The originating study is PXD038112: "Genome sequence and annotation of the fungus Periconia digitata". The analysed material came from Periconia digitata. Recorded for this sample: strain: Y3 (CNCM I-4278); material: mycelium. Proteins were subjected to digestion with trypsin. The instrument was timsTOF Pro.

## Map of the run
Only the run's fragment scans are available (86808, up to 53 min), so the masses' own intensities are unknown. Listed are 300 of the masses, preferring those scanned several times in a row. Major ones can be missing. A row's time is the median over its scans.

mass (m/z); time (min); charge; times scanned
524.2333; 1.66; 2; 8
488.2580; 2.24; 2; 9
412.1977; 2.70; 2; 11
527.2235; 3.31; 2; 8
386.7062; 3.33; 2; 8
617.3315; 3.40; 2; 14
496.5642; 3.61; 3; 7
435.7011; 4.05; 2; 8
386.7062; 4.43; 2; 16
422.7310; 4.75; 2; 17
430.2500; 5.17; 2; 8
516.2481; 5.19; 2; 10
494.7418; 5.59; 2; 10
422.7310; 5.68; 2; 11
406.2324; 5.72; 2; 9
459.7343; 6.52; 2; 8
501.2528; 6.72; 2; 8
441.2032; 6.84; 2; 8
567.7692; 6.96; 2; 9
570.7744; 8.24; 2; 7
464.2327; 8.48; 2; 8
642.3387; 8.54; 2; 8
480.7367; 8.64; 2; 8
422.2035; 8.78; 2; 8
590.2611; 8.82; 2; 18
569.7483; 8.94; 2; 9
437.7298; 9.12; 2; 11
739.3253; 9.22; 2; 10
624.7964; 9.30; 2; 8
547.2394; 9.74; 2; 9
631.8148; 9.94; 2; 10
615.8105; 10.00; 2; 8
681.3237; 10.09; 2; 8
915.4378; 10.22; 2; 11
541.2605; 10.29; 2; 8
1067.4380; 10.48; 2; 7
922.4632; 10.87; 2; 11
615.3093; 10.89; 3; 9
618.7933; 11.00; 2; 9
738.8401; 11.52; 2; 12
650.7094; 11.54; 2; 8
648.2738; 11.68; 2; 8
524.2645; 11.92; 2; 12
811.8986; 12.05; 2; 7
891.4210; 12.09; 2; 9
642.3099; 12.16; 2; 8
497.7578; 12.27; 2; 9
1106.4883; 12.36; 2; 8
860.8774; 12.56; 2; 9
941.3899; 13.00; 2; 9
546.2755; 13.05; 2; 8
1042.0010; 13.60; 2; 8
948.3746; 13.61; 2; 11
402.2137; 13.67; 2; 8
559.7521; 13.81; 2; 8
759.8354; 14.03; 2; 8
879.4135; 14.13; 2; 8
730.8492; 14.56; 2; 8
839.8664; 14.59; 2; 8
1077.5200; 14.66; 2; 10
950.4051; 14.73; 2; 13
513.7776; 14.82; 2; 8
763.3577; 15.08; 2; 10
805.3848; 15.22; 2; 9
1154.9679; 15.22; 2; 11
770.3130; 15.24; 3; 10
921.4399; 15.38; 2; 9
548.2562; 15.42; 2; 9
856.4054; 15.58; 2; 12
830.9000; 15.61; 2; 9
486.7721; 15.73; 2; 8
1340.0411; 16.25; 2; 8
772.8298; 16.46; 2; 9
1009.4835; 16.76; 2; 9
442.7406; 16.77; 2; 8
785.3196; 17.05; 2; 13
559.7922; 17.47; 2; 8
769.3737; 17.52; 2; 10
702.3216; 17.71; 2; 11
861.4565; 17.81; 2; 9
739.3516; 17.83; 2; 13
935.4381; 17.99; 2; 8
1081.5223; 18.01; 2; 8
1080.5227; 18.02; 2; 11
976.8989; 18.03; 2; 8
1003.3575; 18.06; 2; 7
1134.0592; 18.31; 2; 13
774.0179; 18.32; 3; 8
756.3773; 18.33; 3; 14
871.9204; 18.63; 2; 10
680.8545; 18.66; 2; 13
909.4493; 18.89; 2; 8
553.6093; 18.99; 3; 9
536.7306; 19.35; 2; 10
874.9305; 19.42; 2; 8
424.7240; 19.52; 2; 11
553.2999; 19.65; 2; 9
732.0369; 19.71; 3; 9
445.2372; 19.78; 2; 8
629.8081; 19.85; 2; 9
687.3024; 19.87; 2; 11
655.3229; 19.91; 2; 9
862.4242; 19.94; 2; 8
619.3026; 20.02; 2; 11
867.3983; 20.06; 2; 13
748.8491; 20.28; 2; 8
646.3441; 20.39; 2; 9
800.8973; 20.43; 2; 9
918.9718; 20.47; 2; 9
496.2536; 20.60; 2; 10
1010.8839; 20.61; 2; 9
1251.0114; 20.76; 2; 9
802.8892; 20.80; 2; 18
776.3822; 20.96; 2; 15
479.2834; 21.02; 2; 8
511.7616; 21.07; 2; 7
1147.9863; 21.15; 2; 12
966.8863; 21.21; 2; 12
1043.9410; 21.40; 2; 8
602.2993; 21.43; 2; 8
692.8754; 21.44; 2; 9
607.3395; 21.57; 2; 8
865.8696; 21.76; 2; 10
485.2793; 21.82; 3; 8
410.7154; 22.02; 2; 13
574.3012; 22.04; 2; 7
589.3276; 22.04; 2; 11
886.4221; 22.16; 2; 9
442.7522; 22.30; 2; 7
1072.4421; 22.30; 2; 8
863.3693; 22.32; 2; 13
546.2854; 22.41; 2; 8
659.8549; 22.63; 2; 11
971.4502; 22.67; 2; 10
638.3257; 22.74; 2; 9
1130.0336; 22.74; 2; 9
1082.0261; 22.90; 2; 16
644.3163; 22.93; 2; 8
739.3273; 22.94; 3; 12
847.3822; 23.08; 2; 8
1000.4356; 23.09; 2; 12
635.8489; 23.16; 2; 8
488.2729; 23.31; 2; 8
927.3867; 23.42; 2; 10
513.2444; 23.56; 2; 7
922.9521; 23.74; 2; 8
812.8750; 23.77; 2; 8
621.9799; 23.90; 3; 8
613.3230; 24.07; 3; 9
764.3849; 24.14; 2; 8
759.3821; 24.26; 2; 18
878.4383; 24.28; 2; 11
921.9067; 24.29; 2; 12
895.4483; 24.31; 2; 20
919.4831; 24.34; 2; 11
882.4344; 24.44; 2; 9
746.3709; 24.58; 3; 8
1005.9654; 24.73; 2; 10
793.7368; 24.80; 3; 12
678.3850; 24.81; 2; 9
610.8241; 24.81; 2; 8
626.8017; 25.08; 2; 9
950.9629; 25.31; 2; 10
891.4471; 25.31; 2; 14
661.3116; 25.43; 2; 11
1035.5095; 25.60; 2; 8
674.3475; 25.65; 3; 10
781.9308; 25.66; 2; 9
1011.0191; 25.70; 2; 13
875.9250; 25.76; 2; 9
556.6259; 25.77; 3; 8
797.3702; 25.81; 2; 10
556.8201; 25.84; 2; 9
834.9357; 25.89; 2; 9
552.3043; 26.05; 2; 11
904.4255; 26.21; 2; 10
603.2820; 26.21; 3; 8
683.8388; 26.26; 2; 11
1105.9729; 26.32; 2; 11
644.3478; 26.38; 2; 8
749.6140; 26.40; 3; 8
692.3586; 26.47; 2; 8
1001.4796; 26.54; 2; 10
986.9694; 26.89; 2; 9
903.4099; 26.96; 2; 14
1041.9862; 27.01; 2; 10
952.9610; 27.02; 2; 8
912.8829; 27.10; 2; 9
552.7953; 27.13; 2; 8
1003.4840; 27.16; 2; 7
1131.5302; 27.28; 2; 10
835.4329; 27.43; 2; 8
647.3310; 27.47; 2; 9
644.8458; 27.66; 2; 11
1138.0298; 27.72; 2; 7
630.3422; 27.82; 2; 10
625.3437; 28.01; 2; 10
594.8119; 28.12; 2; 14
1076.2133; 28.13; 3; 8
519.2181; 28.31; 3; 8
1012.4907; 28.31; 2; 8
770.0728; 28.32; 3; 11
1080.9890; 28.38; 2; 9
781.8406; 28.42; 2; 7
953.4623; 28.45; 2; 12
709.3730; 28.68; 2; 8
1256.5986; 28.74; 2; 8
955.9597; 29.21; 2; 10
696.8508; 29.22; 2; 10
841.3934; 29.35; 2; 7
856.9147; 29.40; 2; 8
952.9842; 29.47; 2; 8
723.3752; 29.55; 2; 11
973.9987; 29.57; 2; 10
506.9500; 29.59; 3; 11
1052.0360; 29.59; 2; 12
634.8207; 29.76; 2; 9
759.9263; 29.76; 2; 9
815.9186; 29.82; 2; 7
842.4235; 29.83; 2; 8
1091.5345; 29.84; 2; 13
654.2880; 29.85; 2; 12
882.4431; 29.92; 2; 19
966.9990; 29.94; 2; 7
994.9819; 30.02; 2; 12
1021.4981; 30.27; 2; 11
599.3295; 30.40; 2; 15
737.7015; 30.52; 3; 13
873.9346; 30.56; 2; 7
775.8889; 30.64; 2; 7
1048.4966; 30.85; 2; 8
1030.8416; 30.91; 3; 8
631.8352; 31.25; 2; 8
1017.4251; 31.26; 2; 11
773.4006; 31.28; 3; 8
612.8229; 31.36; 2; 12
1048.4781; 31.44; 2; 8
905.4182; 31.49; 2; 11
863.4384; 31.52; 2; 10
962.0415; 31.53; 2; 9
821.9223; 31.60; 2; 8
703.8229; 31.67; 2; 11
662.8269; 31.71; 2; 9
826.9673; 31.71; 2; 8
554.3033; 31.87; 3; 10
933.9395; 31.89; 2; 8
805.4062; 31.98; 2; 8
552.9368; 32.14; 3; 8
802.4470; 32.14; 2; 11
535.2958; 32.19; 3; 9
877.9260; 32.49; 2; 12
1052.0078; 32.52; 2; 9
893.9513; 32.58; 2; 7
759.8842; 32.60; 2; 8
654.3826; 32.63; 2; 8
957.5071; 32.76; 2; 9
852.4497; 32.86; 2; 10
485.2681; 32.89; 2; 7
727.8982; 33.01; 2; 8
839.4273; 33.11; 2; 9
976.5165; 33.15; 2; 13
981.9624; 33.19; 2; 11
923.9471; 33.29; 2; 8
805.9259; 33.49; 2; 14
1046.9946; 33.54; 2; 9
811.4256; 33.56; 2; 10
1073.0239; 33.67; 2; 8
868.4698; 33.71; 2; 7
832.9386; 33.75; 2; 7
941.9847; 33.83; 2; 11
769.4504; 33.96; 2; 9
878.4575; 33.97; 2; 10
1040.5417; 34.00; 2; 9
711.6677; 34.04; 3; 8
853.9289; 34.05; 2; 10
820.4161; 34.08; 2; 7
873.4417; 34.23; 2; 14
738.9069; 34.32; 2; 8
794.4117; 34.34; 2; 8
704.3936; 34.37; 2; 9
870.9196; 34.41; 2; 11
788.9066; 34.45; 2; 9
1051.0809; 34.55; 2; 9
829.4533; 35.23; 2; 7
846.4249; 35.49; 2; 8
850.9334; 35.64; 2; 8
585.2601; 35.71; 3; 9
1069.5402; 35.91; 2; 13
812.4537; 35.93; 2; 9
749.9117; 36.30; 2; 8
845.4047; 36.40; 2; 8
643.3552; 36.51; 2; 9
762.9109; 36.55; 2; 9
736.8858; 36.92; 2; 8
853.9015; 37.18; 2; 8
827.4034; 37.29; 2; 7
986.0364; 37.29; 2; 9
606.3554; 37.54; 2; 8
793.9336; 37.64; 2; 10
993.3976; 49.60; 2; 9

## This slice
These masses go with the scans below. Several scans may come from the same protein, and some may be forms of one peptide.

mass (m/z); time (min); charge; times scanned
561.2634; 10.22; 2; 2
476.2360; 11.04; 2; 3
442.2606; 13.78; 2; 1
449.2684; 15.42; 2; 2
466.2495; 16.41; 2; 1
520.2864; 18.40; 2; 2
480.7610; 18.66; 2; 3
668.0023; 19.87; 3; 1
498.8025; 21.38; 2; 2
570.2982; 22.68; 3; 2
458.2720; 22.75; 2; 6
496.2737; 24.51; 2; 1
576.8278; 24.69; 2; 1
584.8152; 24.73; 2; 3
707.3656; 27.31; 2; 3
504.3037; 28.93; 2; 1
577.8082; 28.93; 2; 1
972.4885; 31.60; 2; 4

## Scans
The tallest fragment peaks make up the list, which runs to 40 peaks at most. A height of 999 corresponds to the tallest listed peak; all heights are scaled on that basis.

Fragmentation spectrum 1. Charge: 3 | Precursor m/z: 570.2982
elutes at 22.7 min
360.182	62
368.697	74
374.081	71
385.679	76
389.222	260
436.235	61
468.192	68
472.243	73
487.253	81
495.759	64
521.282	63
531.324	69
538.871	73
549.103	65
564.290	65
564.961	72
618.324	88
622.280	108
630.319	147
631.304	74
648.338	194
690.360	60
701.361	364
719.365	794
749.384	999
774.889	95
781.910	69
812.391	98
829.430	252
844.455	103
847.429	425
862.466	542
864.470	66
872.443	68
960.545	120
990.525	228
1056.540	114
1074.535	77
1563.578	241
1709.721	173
Interpreted peaks:
648.338	y5+
749.384	y6+ +T
862.466	y7+ +I
990.525	y8+ +Q
389.222	b3+ +KPY
618.324	b5+ +TQ
719.365	b6+ +T
847.429	b7+ +Q
630.319	y5-H2O+
631.304	y5-NH3+
844.455	y7-H2O+
487.253	y8-NH3++
1074.535	y9-NH3+
701.361	b6-H2O+
472.243	b8-NH3++
564.290	p-H2O+++
Likeliest peptide: KPYTQTQITQMLEK
ID confidence: confident, 99%

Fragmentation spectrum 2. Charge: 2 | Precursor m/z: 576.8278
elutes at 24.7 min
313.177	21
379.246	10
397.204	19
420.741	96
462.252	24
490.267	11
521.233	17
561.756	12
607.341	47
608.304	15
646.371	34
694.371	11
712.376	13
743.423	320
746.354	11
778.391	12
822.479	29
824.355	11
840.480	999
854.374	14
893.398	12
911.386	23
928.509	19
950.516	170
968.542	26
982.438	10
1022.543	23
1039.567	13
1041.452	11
Interpreted peaks:
462.252	y4+
646.371	y6+ +AL
743.423	y7+ +P
840.480	y8+ +P
420.741	y8++
1039.567	y10+ +AQ
950.516	y9-H2O+
1022.543	y10-NH3+
397.204	int(PALD)
607.341	int(PPALDI)
Likeliest peptide: LAQPPALDISK
ID confidence: confident, 99%

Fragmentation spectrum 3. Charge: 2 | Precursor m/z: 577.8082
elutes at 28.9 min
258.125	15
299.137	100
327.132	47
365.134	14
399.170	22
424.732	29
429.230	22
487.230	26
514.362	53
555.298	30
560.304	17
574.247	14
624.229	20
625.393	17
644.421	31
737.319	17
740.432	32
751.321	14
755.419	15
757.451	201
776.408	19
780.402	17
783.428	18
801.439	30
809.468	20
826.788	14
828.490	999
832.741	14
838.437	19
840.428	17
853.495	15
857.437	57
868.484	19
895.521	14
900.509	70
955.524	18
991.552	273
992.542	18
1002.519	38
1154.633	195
Interpreted peaks:
757.451	y6+
828.490	y7+ +A
991.552	y8+ +Y
327.132	b2+ +YY
625.393	y5-H2O+
740.432	y6-NH3+
624.229	b5-NH3+
299.137	a2+
Likeliest peptide: YYANELLLR
ID confidence: confident, 99%

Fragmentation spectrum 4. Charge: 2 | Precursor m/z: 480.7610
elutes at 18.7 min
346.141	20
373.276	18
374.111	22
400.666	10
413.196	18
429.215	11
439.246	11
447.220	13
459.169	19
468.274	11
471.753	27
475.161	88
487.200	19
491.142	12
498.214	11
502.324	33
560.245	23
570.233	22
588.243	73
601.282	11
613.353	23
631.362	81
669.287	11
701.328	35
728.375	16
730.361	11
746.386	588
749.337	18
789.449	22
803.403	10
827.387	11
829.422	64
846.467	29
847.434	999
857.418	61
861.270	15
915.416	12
Interpreted peaks:
373.276	y3+ +ILK
502.324	y4+ +E
631.362	y5+ +E
746.386	y6+ +D
847.434	y7+ +T
588.243	b5+
701.328	b6+ +I
613.353	y5-H2O+
728.375	y6-H2O+
829.422	y7-H2O+
570.233	b5-H2O+
471.753	p-H2O++
475.161	int(TDEE)
487.200	int(DEEI)
Likeliest peptide: ITDEEILK
ID confidence: confident, 99%

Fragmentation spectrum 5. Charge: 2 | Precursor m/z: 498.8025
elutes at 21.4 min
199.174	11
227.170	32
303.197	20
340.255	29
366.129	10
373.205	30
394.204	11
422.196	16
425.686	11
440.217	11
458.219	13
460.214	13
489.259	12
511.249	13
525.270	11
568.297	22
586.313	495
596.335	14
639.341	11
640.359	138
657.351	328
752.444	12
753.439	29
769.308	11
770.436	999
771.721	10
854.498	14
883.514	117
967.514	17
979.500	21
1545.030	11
Interpreted peaks:
303.197	y3+ +GVK
489.259	y5+ +GE
586.313	y6+ +P
657.351	y7+ +A
770.436	y8+ +L
883.514	y9+ +I
227.170	b2+ +II
340.255	b3+ +L
568.297	y6-H2O+
639.341	y7-H2O+
Likeliest peptide: IILAPGEGVK
ID confidence: confident, 99%

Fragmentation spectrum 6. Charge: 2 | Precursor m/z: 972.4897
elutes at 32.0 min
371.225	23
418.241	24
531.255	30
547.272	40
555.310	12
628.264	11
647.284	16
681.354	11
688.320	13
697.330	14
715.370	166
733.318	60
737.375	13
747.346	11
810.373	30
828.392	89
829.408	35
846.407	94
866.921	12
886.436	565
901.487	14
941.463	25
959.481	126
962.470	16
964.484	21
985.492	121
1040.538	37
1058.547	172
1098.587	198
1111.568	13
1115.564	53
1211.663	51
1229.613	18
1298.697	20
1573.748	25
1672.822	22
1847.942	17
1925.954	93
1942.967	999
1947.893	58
Interpreted peaks:
418.241	y4+
547.272	y5+ +E
715.370	y7+ +PA
829.408	y8+ +N
886.436	y9+ +G
985.492	y10+ +V
1098.587	y11+ +L
1211.663	y12+ +I
1298.697	y13+ +S
1573.748	y15+ +C[Carbamidomethyl]D
1672.822	y16+ +V
371.225	b4+
531.255	b5+ +C[Carbamidomethyl]
733.318	b7+ +DS
846.407	b8+ +I
959.481	b9+ +L
1058.547	b10+ +V
1115.564	b11+ +G
1229.613	b12+ +N
628.264	b6-H2O+
828.392	b8-H2O+
941.463	b9-H2O+
1040.538	b10-H2O+
Likeliest peptide: SAIVC[Carbamidomethyl]DSILVGNPAEVSGR
ID confidence: confident, 99%

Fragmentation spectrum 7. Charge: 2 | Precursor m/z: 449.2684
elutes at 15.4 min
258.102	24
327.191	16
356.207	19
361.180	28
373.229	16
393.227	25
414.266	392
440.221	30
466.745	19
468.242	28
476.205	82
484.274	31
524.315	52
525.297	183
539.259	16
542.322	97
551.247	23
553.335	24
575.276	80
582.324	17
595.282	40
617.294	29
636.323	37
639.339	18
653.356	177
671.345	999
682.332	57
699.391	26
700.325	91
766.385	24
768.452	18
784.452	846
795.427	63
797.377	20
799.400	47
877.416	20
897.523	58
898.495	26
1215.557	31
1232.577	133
Interpreted peaks:
414.266	y4+
542.322	y5+ +Q
784.452	y7+ +LE
484.274	b4+
525.297	y5-NH3+
653.356	y6-H2O+
327.191	y6-H2O++
468.242	int(LEQP)
Likeliest peptide: ILEQPIGK
ID confidence: fairly confident, 90%

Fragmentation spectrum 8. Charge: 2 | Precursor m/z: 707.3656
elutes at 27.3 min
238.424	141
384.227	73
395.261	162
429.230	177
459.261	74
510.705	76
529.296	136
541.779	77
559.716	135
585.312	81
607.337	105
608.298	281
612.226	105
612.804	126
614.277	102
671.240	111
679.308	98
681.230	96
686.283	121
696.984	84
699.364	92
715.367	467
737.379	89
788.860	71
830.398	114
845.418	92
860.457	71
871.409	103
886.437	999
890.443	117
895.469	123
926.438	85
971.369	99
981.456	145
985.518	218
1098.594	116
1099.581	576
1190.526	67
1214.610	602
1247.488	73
Against scan 6, this peptide measures about 530.25 Da lighter. Recurring here: that scan's y7+, y9+ and y11+. Shifted by that mass: scan 6's b9+ to 429.230 (b4+ here), b12+ to 699.364 (b7+ here).
Interpreted peaks:
715.367	y7+
886.437	y9+ +GN
985.518	y10+ +V
1098.594	y11+ +L
429.230	b4+
699.364	b7+ +VGN
Likeliest peptide: DSILVGNPAEVSGR
ID confidence: leaning, 80%

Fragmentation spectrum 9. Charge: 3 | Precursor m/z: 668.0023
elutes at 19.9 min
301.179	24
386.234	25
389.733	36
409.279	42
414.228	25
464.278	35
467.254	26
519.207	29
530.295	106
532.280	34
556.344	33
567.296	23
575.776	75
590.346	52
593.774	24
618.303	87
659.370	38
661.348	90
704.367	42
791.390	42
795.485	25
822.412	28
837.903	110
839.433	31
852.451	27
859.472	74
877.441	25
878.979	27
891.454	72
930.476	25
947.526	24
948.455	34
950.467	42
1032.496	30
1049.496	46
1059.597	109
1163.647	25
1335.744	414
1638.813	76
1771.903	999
Interpreted peaks:
661.348	y5+
891.454	y7+ +TE
948.455	y8+ +G
1049.496	y9+ +T
575.776	y10++ +T
1771.903	y17+
852.451	b9+
386.234	y3-NH3+
1032.496	y9-NH3+
877.441	y17-H2O++
Likeliest peptide: MVPPGLVASTTGTEEEQKK
ID confidence: leaning, 80%

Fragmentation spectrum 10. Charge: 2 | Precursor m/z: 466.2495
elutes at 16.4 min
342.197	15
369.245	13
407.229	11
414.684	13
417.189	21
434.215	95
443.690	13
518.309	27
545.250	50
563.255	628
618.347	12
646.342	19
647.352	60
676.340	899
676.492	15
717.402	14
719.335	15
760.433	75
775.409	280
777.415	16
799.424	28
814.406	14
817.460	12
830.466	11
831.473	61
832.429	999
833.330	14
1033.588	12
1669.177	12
Interpreted peaks:
434.215	y3+ +C[Carbamidomethyl]VR
563.255	y4+ +E
676.340	y5+ +I
775.409	y6+ +V
832.429	y7+ +G
369.245	b4+
417.189	y3-NH3+
545.250	y4-H2O+
342.197	int(VIE)
Likeliest peptide: VGVIEC[Carbamidomethyl]VR
ID confidence: confident, 99%

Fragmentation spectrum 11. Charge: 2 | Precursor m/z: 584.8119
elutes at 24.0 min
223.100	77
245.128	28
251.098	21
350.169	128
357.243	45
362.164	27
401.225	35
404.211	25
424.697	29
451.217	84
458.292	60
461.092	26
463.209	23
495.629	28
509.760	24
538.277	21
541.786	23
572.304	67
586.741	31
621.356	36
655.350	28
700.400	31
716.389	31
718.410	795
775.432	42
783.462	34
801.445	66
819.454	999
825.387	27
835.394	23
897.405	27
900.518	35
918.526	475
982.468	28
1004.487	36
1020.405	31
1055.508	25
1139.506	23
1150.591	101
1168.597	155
Interpreted peaks:
357.243	y3+ +PLK
458.292	y4+ +T
621.356	y5+ +Y
718.410	y6+ +P
819.454	y7+ +T
918.526	y8+ +V
251.098	b2+ +SY
350.169	b3+ +V
451.217	b4+ +T
700.400	y6-H2O+
801.445	y7-H2O+
401.225	y7-H2O++
900.518	y8-H2O+
1004.487	b9-H2O+
572.304	int(PYTPL)
Likeliest peptide: SYVTPYTPLK
ID confidence: confident, 99%

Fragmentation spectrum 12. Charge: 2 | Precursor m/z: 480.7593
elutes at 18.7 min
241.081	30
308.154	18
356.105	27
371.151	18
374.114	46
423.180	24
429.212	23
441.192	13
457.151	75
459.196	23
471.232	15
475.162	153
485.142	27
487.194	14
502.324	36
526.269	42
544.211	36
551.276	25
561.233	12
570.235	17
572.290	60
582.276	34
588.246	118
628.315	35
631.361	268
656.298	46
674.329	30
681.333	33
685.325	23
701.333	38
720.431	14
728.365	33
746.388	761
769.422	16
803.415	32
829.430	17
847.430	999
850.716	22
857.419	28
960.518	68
Same precursor as scan 4 and at about the same time. Shared peaks include scan 4's b5+, b6+, y4+, y5+, y6+ and y7+.
Interpreted peaks:
502.324	y4+
631.361	y5+ +E
746.388	y6+ +D
847.430	y7+ +T
459.196	b4+
588.246	b5+ +E
701.333	b6+ +I
728.365	y6-H2O+
829.430	y7-H2O+
441.192	b4-H2O+
570.235	b5-H2O+
960.518	p+
356.105	int(DEE-H2O)
374.114	int(DEE)
475.162	int(TDEE)
Likeliest peptide: ITDEEILK
ID confidence: confident, 99%

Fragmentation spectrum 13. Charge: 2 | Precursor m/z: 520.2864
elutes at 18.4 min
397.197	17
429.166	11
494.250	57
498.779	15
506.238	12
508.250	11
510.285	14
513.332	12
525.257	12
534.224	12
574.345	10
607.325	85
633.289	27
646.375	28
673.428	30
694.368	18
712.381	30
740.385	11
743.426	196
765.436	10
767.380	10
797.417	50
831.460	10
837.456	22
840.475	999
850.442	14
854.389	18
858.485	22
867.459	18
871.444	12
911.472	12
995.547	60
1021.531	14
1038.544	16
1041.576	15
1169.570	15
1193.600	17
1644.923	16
Interpreted peaks:
646.375	y6+
743.426	y7+ +P
840.475	y8+ +P
Likeliest peptide: AQPPALDISK
ID confidence: doubtful, 30%

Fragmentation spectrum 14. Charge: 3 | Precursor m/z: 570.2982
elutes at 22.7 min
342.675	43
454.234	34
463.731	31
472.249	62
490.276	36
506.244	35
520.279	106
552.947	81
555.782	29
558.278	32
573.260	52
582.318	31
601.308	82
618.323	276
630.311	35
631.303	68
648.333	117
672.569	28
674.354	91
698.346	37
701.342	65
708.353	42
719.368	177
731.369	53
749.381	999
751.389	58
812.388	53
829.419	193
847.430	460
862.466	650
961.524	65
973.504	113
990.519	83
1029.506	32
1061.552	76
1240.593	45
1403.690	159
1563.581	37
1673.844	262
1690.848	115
Same precursor as scan 1 and at about the same time. Shared peaks include that scan's b5+, b6+, b7+, y5+, y6+, y7+ and y8+.
Interpreted peaks:
520.279	y4+
648.333	y5+ +Q
749.381	y6+ +T
862.466	y7+ +I
990.519	y8+ +Q
618.323	b5+
719.368	b6+ +T
847.430	b7+ +Q
1061.552	b9+ +IT
631.303	y5-NH3+
731.369	y6-H2O+
973.504	y8-NH3+
472.249	b4-H2O+
601.308	b5-NH3+
829.419	b7-H2O+
708.353	b12-H2O++
Likeliest peptide: KPYTQTQITQMLEK
ID confidence: fairly confident, 90%

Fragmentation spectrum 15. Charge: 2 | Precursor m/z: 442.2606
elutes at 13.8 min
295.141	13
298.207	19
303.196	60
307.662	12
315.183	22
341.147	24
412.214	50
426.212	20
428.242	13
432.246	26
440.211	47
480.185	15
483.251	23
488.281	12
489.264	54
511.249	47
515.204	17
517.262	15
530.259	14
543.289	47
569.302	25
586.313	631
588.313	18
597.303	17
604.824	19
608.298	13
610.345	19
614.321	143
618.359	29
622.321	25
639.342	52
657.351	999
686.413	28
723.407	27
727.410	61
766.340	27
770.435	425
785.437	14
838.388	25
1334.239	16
Relative to scan 5, this peptide measures about 113.08 Da lighter. Recurring here: that scan's y3+, y5+, y6+, y7+ and y8+.
Interpreted peaks:
303.196	y3+ +GVK
432.246	y4+ +E
489.264	y5+ +G
586.313	y6+ +P
657.351	y7+ +A
770.435	y8+ +L
298.207	b3+ +ILA
639.342	y7-H2O+
440.211	int(PGEGV)
Likeliest peptide: ILAPGEGVK
ID confidence: confident, 99%

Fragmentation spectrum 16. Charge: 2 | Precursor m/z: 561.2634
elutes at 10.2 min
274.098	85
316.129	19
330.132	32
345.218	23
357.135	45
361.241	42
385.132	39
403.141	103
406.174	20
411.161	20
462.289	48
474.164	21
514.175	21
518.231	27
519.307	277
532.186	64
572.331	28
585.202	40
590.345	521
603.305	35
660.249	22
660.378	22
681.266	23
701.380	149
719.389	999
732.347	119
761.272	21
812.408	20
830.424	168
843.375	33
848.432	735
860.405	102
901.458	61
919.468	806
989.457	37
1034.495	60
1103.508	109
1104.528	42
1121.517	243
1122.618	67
Interpreted peaks:
361.241	y3+ +TLK
462.289	y4+ +T
519.307	y5+ +G
590.345	y6+ +A
719.389	y7+ +E
848.432	y8+ +E
919.468	y9+ +A
1034.495	y10+ +D
274.098	b3+ +SDA
403.141	b4+ +E
532.186	b5+ +E
660.249	b7+ +AG
572.331	y6-H2O+
701.380	y7-H2O+
830.424	y8-H2O+
901.458	y9-H2O+
385.132	b4-H2O+
514.175	b5-H2O+
585.202	b6-H2O+
Likeliest peptide: SDAEEAGTTLK
ID confidence: confident, 99%

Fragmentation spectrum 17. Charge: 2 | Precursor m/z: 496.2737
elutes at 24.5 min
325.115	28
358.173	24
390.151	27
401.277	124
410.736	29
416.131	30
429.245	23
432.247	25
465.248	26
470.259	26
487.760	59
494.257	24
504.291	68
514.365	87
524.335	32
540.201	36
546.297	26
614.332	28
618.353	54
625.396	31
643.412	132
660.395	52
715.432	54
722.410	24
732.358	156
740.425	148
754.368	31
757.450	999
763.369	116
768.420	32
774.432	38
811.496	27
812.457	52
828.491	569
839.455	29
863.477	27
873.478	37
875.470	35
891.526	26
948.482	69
Interpreted peaks:
514.365	y4+
643.412	y5+ +E
757.450	y6+ +N
828.491	y7+ +A
625.396	y5-H2O+
740.425	y6-NH3+
487.760	p-NH3++
470.259	int(NELL)
Likeliest peptide: YANELLLR
ID confidence: fairly confident, 95%

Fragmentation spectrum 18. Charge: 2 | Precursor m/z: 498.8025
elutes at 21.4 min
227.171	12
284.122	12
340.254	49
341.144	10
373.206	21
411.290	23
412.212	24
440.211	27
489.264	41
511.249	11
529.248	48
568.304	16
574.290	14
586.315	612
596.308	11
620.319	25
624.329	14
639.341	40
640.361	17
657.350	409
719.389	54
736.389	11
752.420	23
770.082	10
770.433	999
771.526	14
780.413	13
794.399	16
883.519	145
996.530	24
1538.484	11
The same precursor as scan 5 and at about the same time. Shared peaks include scan 5's b2+, b3+, y5+, y6+, y7+, y8+ and y9+.
Interpreted peaks:
489.264	y5+
586.315	y6+ +P
657.350	y7+ +A
770.433	y8+ +L
883.519	y9+ +I
227.171	b2+ +II
340.254	b3+ +L
411.290	b4+ +A
568.304	y6-H2O+
639.341	y7-H2O+
752.420	y8-H2O+
284.122	int(PGE)
341.144	int(PGEG)
440.211	int(PGEGV)
Likeliest peptide: IILAPGEGVK
ID confidence: confident, 99%

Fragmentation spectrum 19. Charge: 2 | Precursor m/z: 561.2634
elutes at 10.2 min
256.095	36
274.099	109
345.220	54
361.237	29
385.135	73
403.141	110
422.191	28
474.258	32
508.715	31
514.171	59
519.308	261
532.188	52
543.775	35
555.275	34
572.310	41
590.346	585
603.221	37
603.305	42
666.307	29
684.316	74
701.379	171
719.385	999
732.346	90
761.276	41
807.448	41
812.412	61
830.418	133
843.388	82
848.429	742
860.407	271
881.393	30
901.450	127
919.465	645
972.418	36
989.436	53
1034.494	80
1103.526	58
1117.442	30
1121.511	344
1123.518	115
Same precursor as scan 16 and at about the same time. The peaks in common include that scan's b5+, y3+, y5+, y6+, y7+, y8+, y9+ and y10+.
Interpreted peaks:
361.237	y3+ +TLK
519.308	y5+ +GT
590.346	y6+ +A
719.385	y7+ +E
848.429	y8+ +E
919.465	y9+ +A
1034.494	y10+ +D
274.099	b3+ +SDA
403.141	b4+ +E
532.188	b5+ +E
603.221	b6+ +A
761.276	b8+ +GT
701.379	y7-H2O+
830.418	y8-H2O+
901.450	y9-H2O+
256.095	b3-H2O+
385.135	b4-H2O+
514.171	b5-H2O+
Likeliest peptide: SDAEEAGTTLK
ID confidence: confident, 99%

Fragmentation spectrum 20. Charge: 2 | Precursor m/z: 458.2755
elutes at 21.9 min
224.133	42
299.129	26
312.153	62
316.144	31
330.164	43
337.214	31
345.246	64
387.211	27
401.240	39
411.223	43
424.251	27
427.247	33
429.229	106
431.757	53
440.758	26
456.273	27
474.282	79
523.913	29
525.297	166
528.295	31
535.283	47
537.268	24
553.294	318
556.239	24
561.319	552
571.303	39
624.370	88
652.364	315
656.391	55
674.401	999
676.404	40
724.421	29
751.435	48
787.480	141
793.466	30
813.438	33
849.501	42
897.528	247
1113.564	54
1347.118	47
Interpreted peaks:
345.246	y3+ +VVK
474.282	y4+ +E
561.319	y5+ +S
674.401	y6+ +L
787.480	y7+ +L
571.303	b5+
456.273	y4-H2O+
656.391	y6-H2O+
424.251	b4-H2O+
553.294	b5-H2O+
652.364	b6-H2O+
312.153	int(LSE-H2O)
330.164	int(LSE)
429.229	int(LSEV)
Likeliest peptide: QLLSEVVK
ID confidence: fairly confident, 95%

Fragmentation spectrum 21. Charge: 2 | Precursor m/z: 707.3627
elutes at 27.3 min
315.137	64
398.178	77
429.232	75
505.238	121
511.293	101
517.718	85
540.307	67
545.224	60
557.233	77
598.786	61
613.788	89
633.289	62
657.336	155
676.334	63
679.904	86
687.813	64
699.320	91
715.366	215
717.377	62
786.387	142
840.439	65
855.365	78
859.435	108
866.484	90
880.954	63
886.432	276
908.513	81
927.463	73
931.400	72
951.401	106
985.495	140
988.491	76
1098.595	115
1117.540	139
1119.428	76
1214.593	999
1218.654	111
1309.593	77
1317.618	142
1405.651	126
Relative to scan 6, the neutral mass is about 530.25 Da lighter. Shared peaks include scan 6's y7+, y9+, y10+ and y11+. Moved by the same mass: scan 6's b9+ to 429.232 (b4+ here).
Interpreted peaks:
715.366	y7+
886.432	y9+ +GN
985.495	y10+ +V
1098.595	y11+ +L
429.232	b4+
Likeliest peptide: DSILVGNPAEVSGR
ID confidence: fairly confident, 90%

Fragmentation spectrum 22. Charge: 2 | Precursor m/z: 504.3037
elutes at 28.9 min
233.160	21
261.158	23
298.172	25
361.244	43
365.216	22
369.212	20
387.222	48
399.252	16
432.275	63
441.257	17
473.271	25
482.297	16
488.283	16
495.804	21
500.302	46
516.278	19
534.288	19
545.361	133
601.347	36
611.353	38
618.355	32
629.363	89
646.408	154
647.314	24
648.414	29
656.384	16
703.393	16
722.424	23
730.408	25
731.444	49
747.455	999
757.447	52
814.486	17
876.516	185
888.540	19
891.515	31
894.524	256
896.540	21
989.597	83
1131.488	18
Interpreted peaks:
361.244	y3+ +ITK
432.275	y4+ +A
545.361	y5+ +I
646.408	y6+ +T
747.455	y7+ +T
894.524	y8+ +F
261.158	b2+ +LF
876.516	y8-H2O+
629.363	b6-H2O+
233.160	a2+
387.222	int(TTIA)
Likeliest peptide: LFTTIAITK
ID confidence: confident, 99%

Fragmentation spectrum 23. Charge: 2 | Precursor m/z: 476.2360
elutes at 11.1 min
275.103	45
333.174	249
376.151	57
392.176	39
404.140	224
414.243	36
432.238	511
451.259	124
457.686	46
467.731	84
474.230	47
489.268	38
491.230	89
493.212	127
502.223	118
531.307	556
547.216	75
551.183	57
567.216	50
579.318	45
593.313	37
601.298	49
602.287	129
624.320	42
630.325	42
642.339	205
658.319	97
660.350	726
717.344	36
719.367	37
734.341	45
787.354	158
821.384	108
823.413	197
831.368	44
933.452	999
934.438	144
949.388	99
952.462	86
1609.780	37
Interpreted peaks:
333.174	y3+ +GEK
432.238	y4+ +V
531.307	y5+ +V
660.350	y6+ +E
823.413	y7+ +Y
642.339	y6-H2O+
275.103	b2-NH3+
404.140	b3-NH3+
502.223	b4-H2O+
601.298	b5-H2O+
658.319	b6-H2O+
787.354	b7-H2O+
392.176	int(YEV)
Likeliest peptide: QYEVVGEK
ID confidence: confident, 98%

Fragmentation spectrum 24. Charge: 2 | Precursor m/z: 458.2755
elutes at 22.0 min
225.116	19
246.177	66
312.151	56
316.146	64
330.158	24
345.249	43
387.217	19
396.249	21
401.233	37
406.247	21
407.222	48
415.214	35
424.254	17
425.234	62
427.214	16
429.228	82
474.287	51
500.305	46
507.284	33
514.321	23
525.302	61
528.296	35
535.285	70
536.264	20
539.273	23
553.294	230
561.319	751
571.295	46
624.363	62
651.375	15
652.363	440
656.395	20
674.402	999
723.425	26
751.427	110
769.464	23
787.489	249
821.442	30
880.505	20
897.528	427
The same precursor as scan 20 and at about the same time. Recurring here: scan 20's b5+, y3+, y4+, y5+, y6+ and y7+.
Interpreted peaks:
246.177	y2+ +VK
345.249	y3+ +V
474.287	y4+ +E
561.319	y5+ +S
674.402	y6+ +L
787.489	y7+ +L
571.295	b5+
656.395	y6-H2O+
769.464	y7-H2O+
424.254	b4-H2O+
425.234	b4-NH3+
553.294	b5-H2O+
652.363	b6-H2O+
751.427	b7-H2O+
316.146	int(SEV)
415.214	int(SEVV)
429.228	int(LSEV)
Likeliest peptide: QLLSEVVK
ID confidence: confident, 99%

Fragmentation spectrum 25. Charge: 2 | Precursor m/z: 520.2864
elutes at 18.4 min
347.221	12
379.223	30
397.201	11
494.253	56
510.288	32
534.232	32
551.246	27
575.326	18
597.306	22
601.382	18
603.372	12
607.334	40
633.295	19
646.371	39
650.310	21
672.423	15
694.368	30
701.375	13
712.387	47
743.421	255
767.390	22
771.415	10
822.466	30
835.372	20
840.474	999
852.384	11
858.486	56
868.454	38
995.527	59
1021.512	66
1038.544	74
Interpreted peaks:
646.371	y6+
743.421	y7+ +P
840.474	y8+ +P
822.466	y8-H2O+
Likeliest peptide: AQPPALDISK
ID confidence: tentative, 45%

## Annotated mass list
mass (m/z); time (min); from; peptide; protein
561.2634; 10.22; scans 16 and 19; SDAEEAGTTLK; Peptidase M24 domain-containing protein (A0A9W4XVT3)
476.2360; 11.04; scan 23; QYEVVGEK; Peptidase M24 domain-containing protein (A0A9W4XVT3)
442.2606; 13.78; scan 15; ILAPGEGVK; Peptidase M24 domain-containing protein (A0A9W4XVT3)
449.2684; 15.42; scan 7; ILEQPIGK; Peptidase M24 domain-containing protein (A0A9W4XVT3)
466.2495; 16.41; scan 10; VGVIEC[Carbamidomethyl]VR; Peptidase M24 domain-containing protein (A0A9W4XVT3)
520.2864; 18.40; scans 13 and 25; AQPPALDISK (only a guess); Peptidase M24 domain-containing protein (A0A9W4XVT3), if the peptide is right
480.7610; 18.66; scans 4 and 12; ITDEEILK; Peptidase M24 domain-containing protein (A0A9W4XVT3)
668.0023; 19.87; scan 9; MVPPGLVASTTGTEEEQKK (uncertain); Peptidase M24 domain-containing protein (A0A9W4XVT3), if the peptide is right
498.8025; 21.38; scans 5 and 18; IILAPGEGVK; Peptidase M24 domain-containing protein (A0A9W4XVT3)
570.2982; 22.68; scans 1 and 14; KPYTQTQITQMLEK; Peptidase M24 domain-containing protein (A0A9W4XVT3)
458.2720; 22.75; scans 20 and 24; QLLSEVVK; Peptidase M24 domain-containing protein (A0A9W4XVT3)
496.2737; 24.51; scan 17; YANELLLR; Peptidase M24 domain-containing protein (A0A9W4XVT3)
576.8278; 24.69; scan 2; LAQPPALDISK; Peptidase M24 domain-containing protein (A0A9W4XVT3)
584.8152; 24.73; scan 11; SYVTPYTPLK; Peptidase M24 domain-containing protein (A0A9W4XVT3)
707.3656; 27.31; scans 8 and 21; DSILVGNPAEVSGR; Peptidase M24 domain-containing protein (A0A9W4XVT3)
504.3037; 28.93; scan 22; LFTTIAITK; Peptidase M24 domain-containing protein (A0A9W4XVT3)
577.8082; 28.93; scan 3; YYANELLLR; Peptidase M24 domain-containing protein (A0A9W4XVT3)
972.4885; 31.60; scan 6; SAIVC[Carbamidomethyl]DSILVGNPAEVSGR; Peptidase M24 domain-containing protein (A0A9W4XVT3)

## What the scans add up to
- Scans 1, 2, 3, 4, 5, 6, 7, 10, 11, 12, 14, 15, 16, 17, 18, 19, 20, 21, 22, 23 and 24: 16 peptides of Peptidase M24 domain-containing protein (PDIGIT_LOCUS8047, A0A9W4XVT3). These scans cover residues 154-174, 191-209, 218-226, 251-264, 293-302, 353-360, 380-387, 393-400, 408-416, 422-432 and 439-454 of its 486 residues. Scans 8, 9, 13 and 25 may belong here too.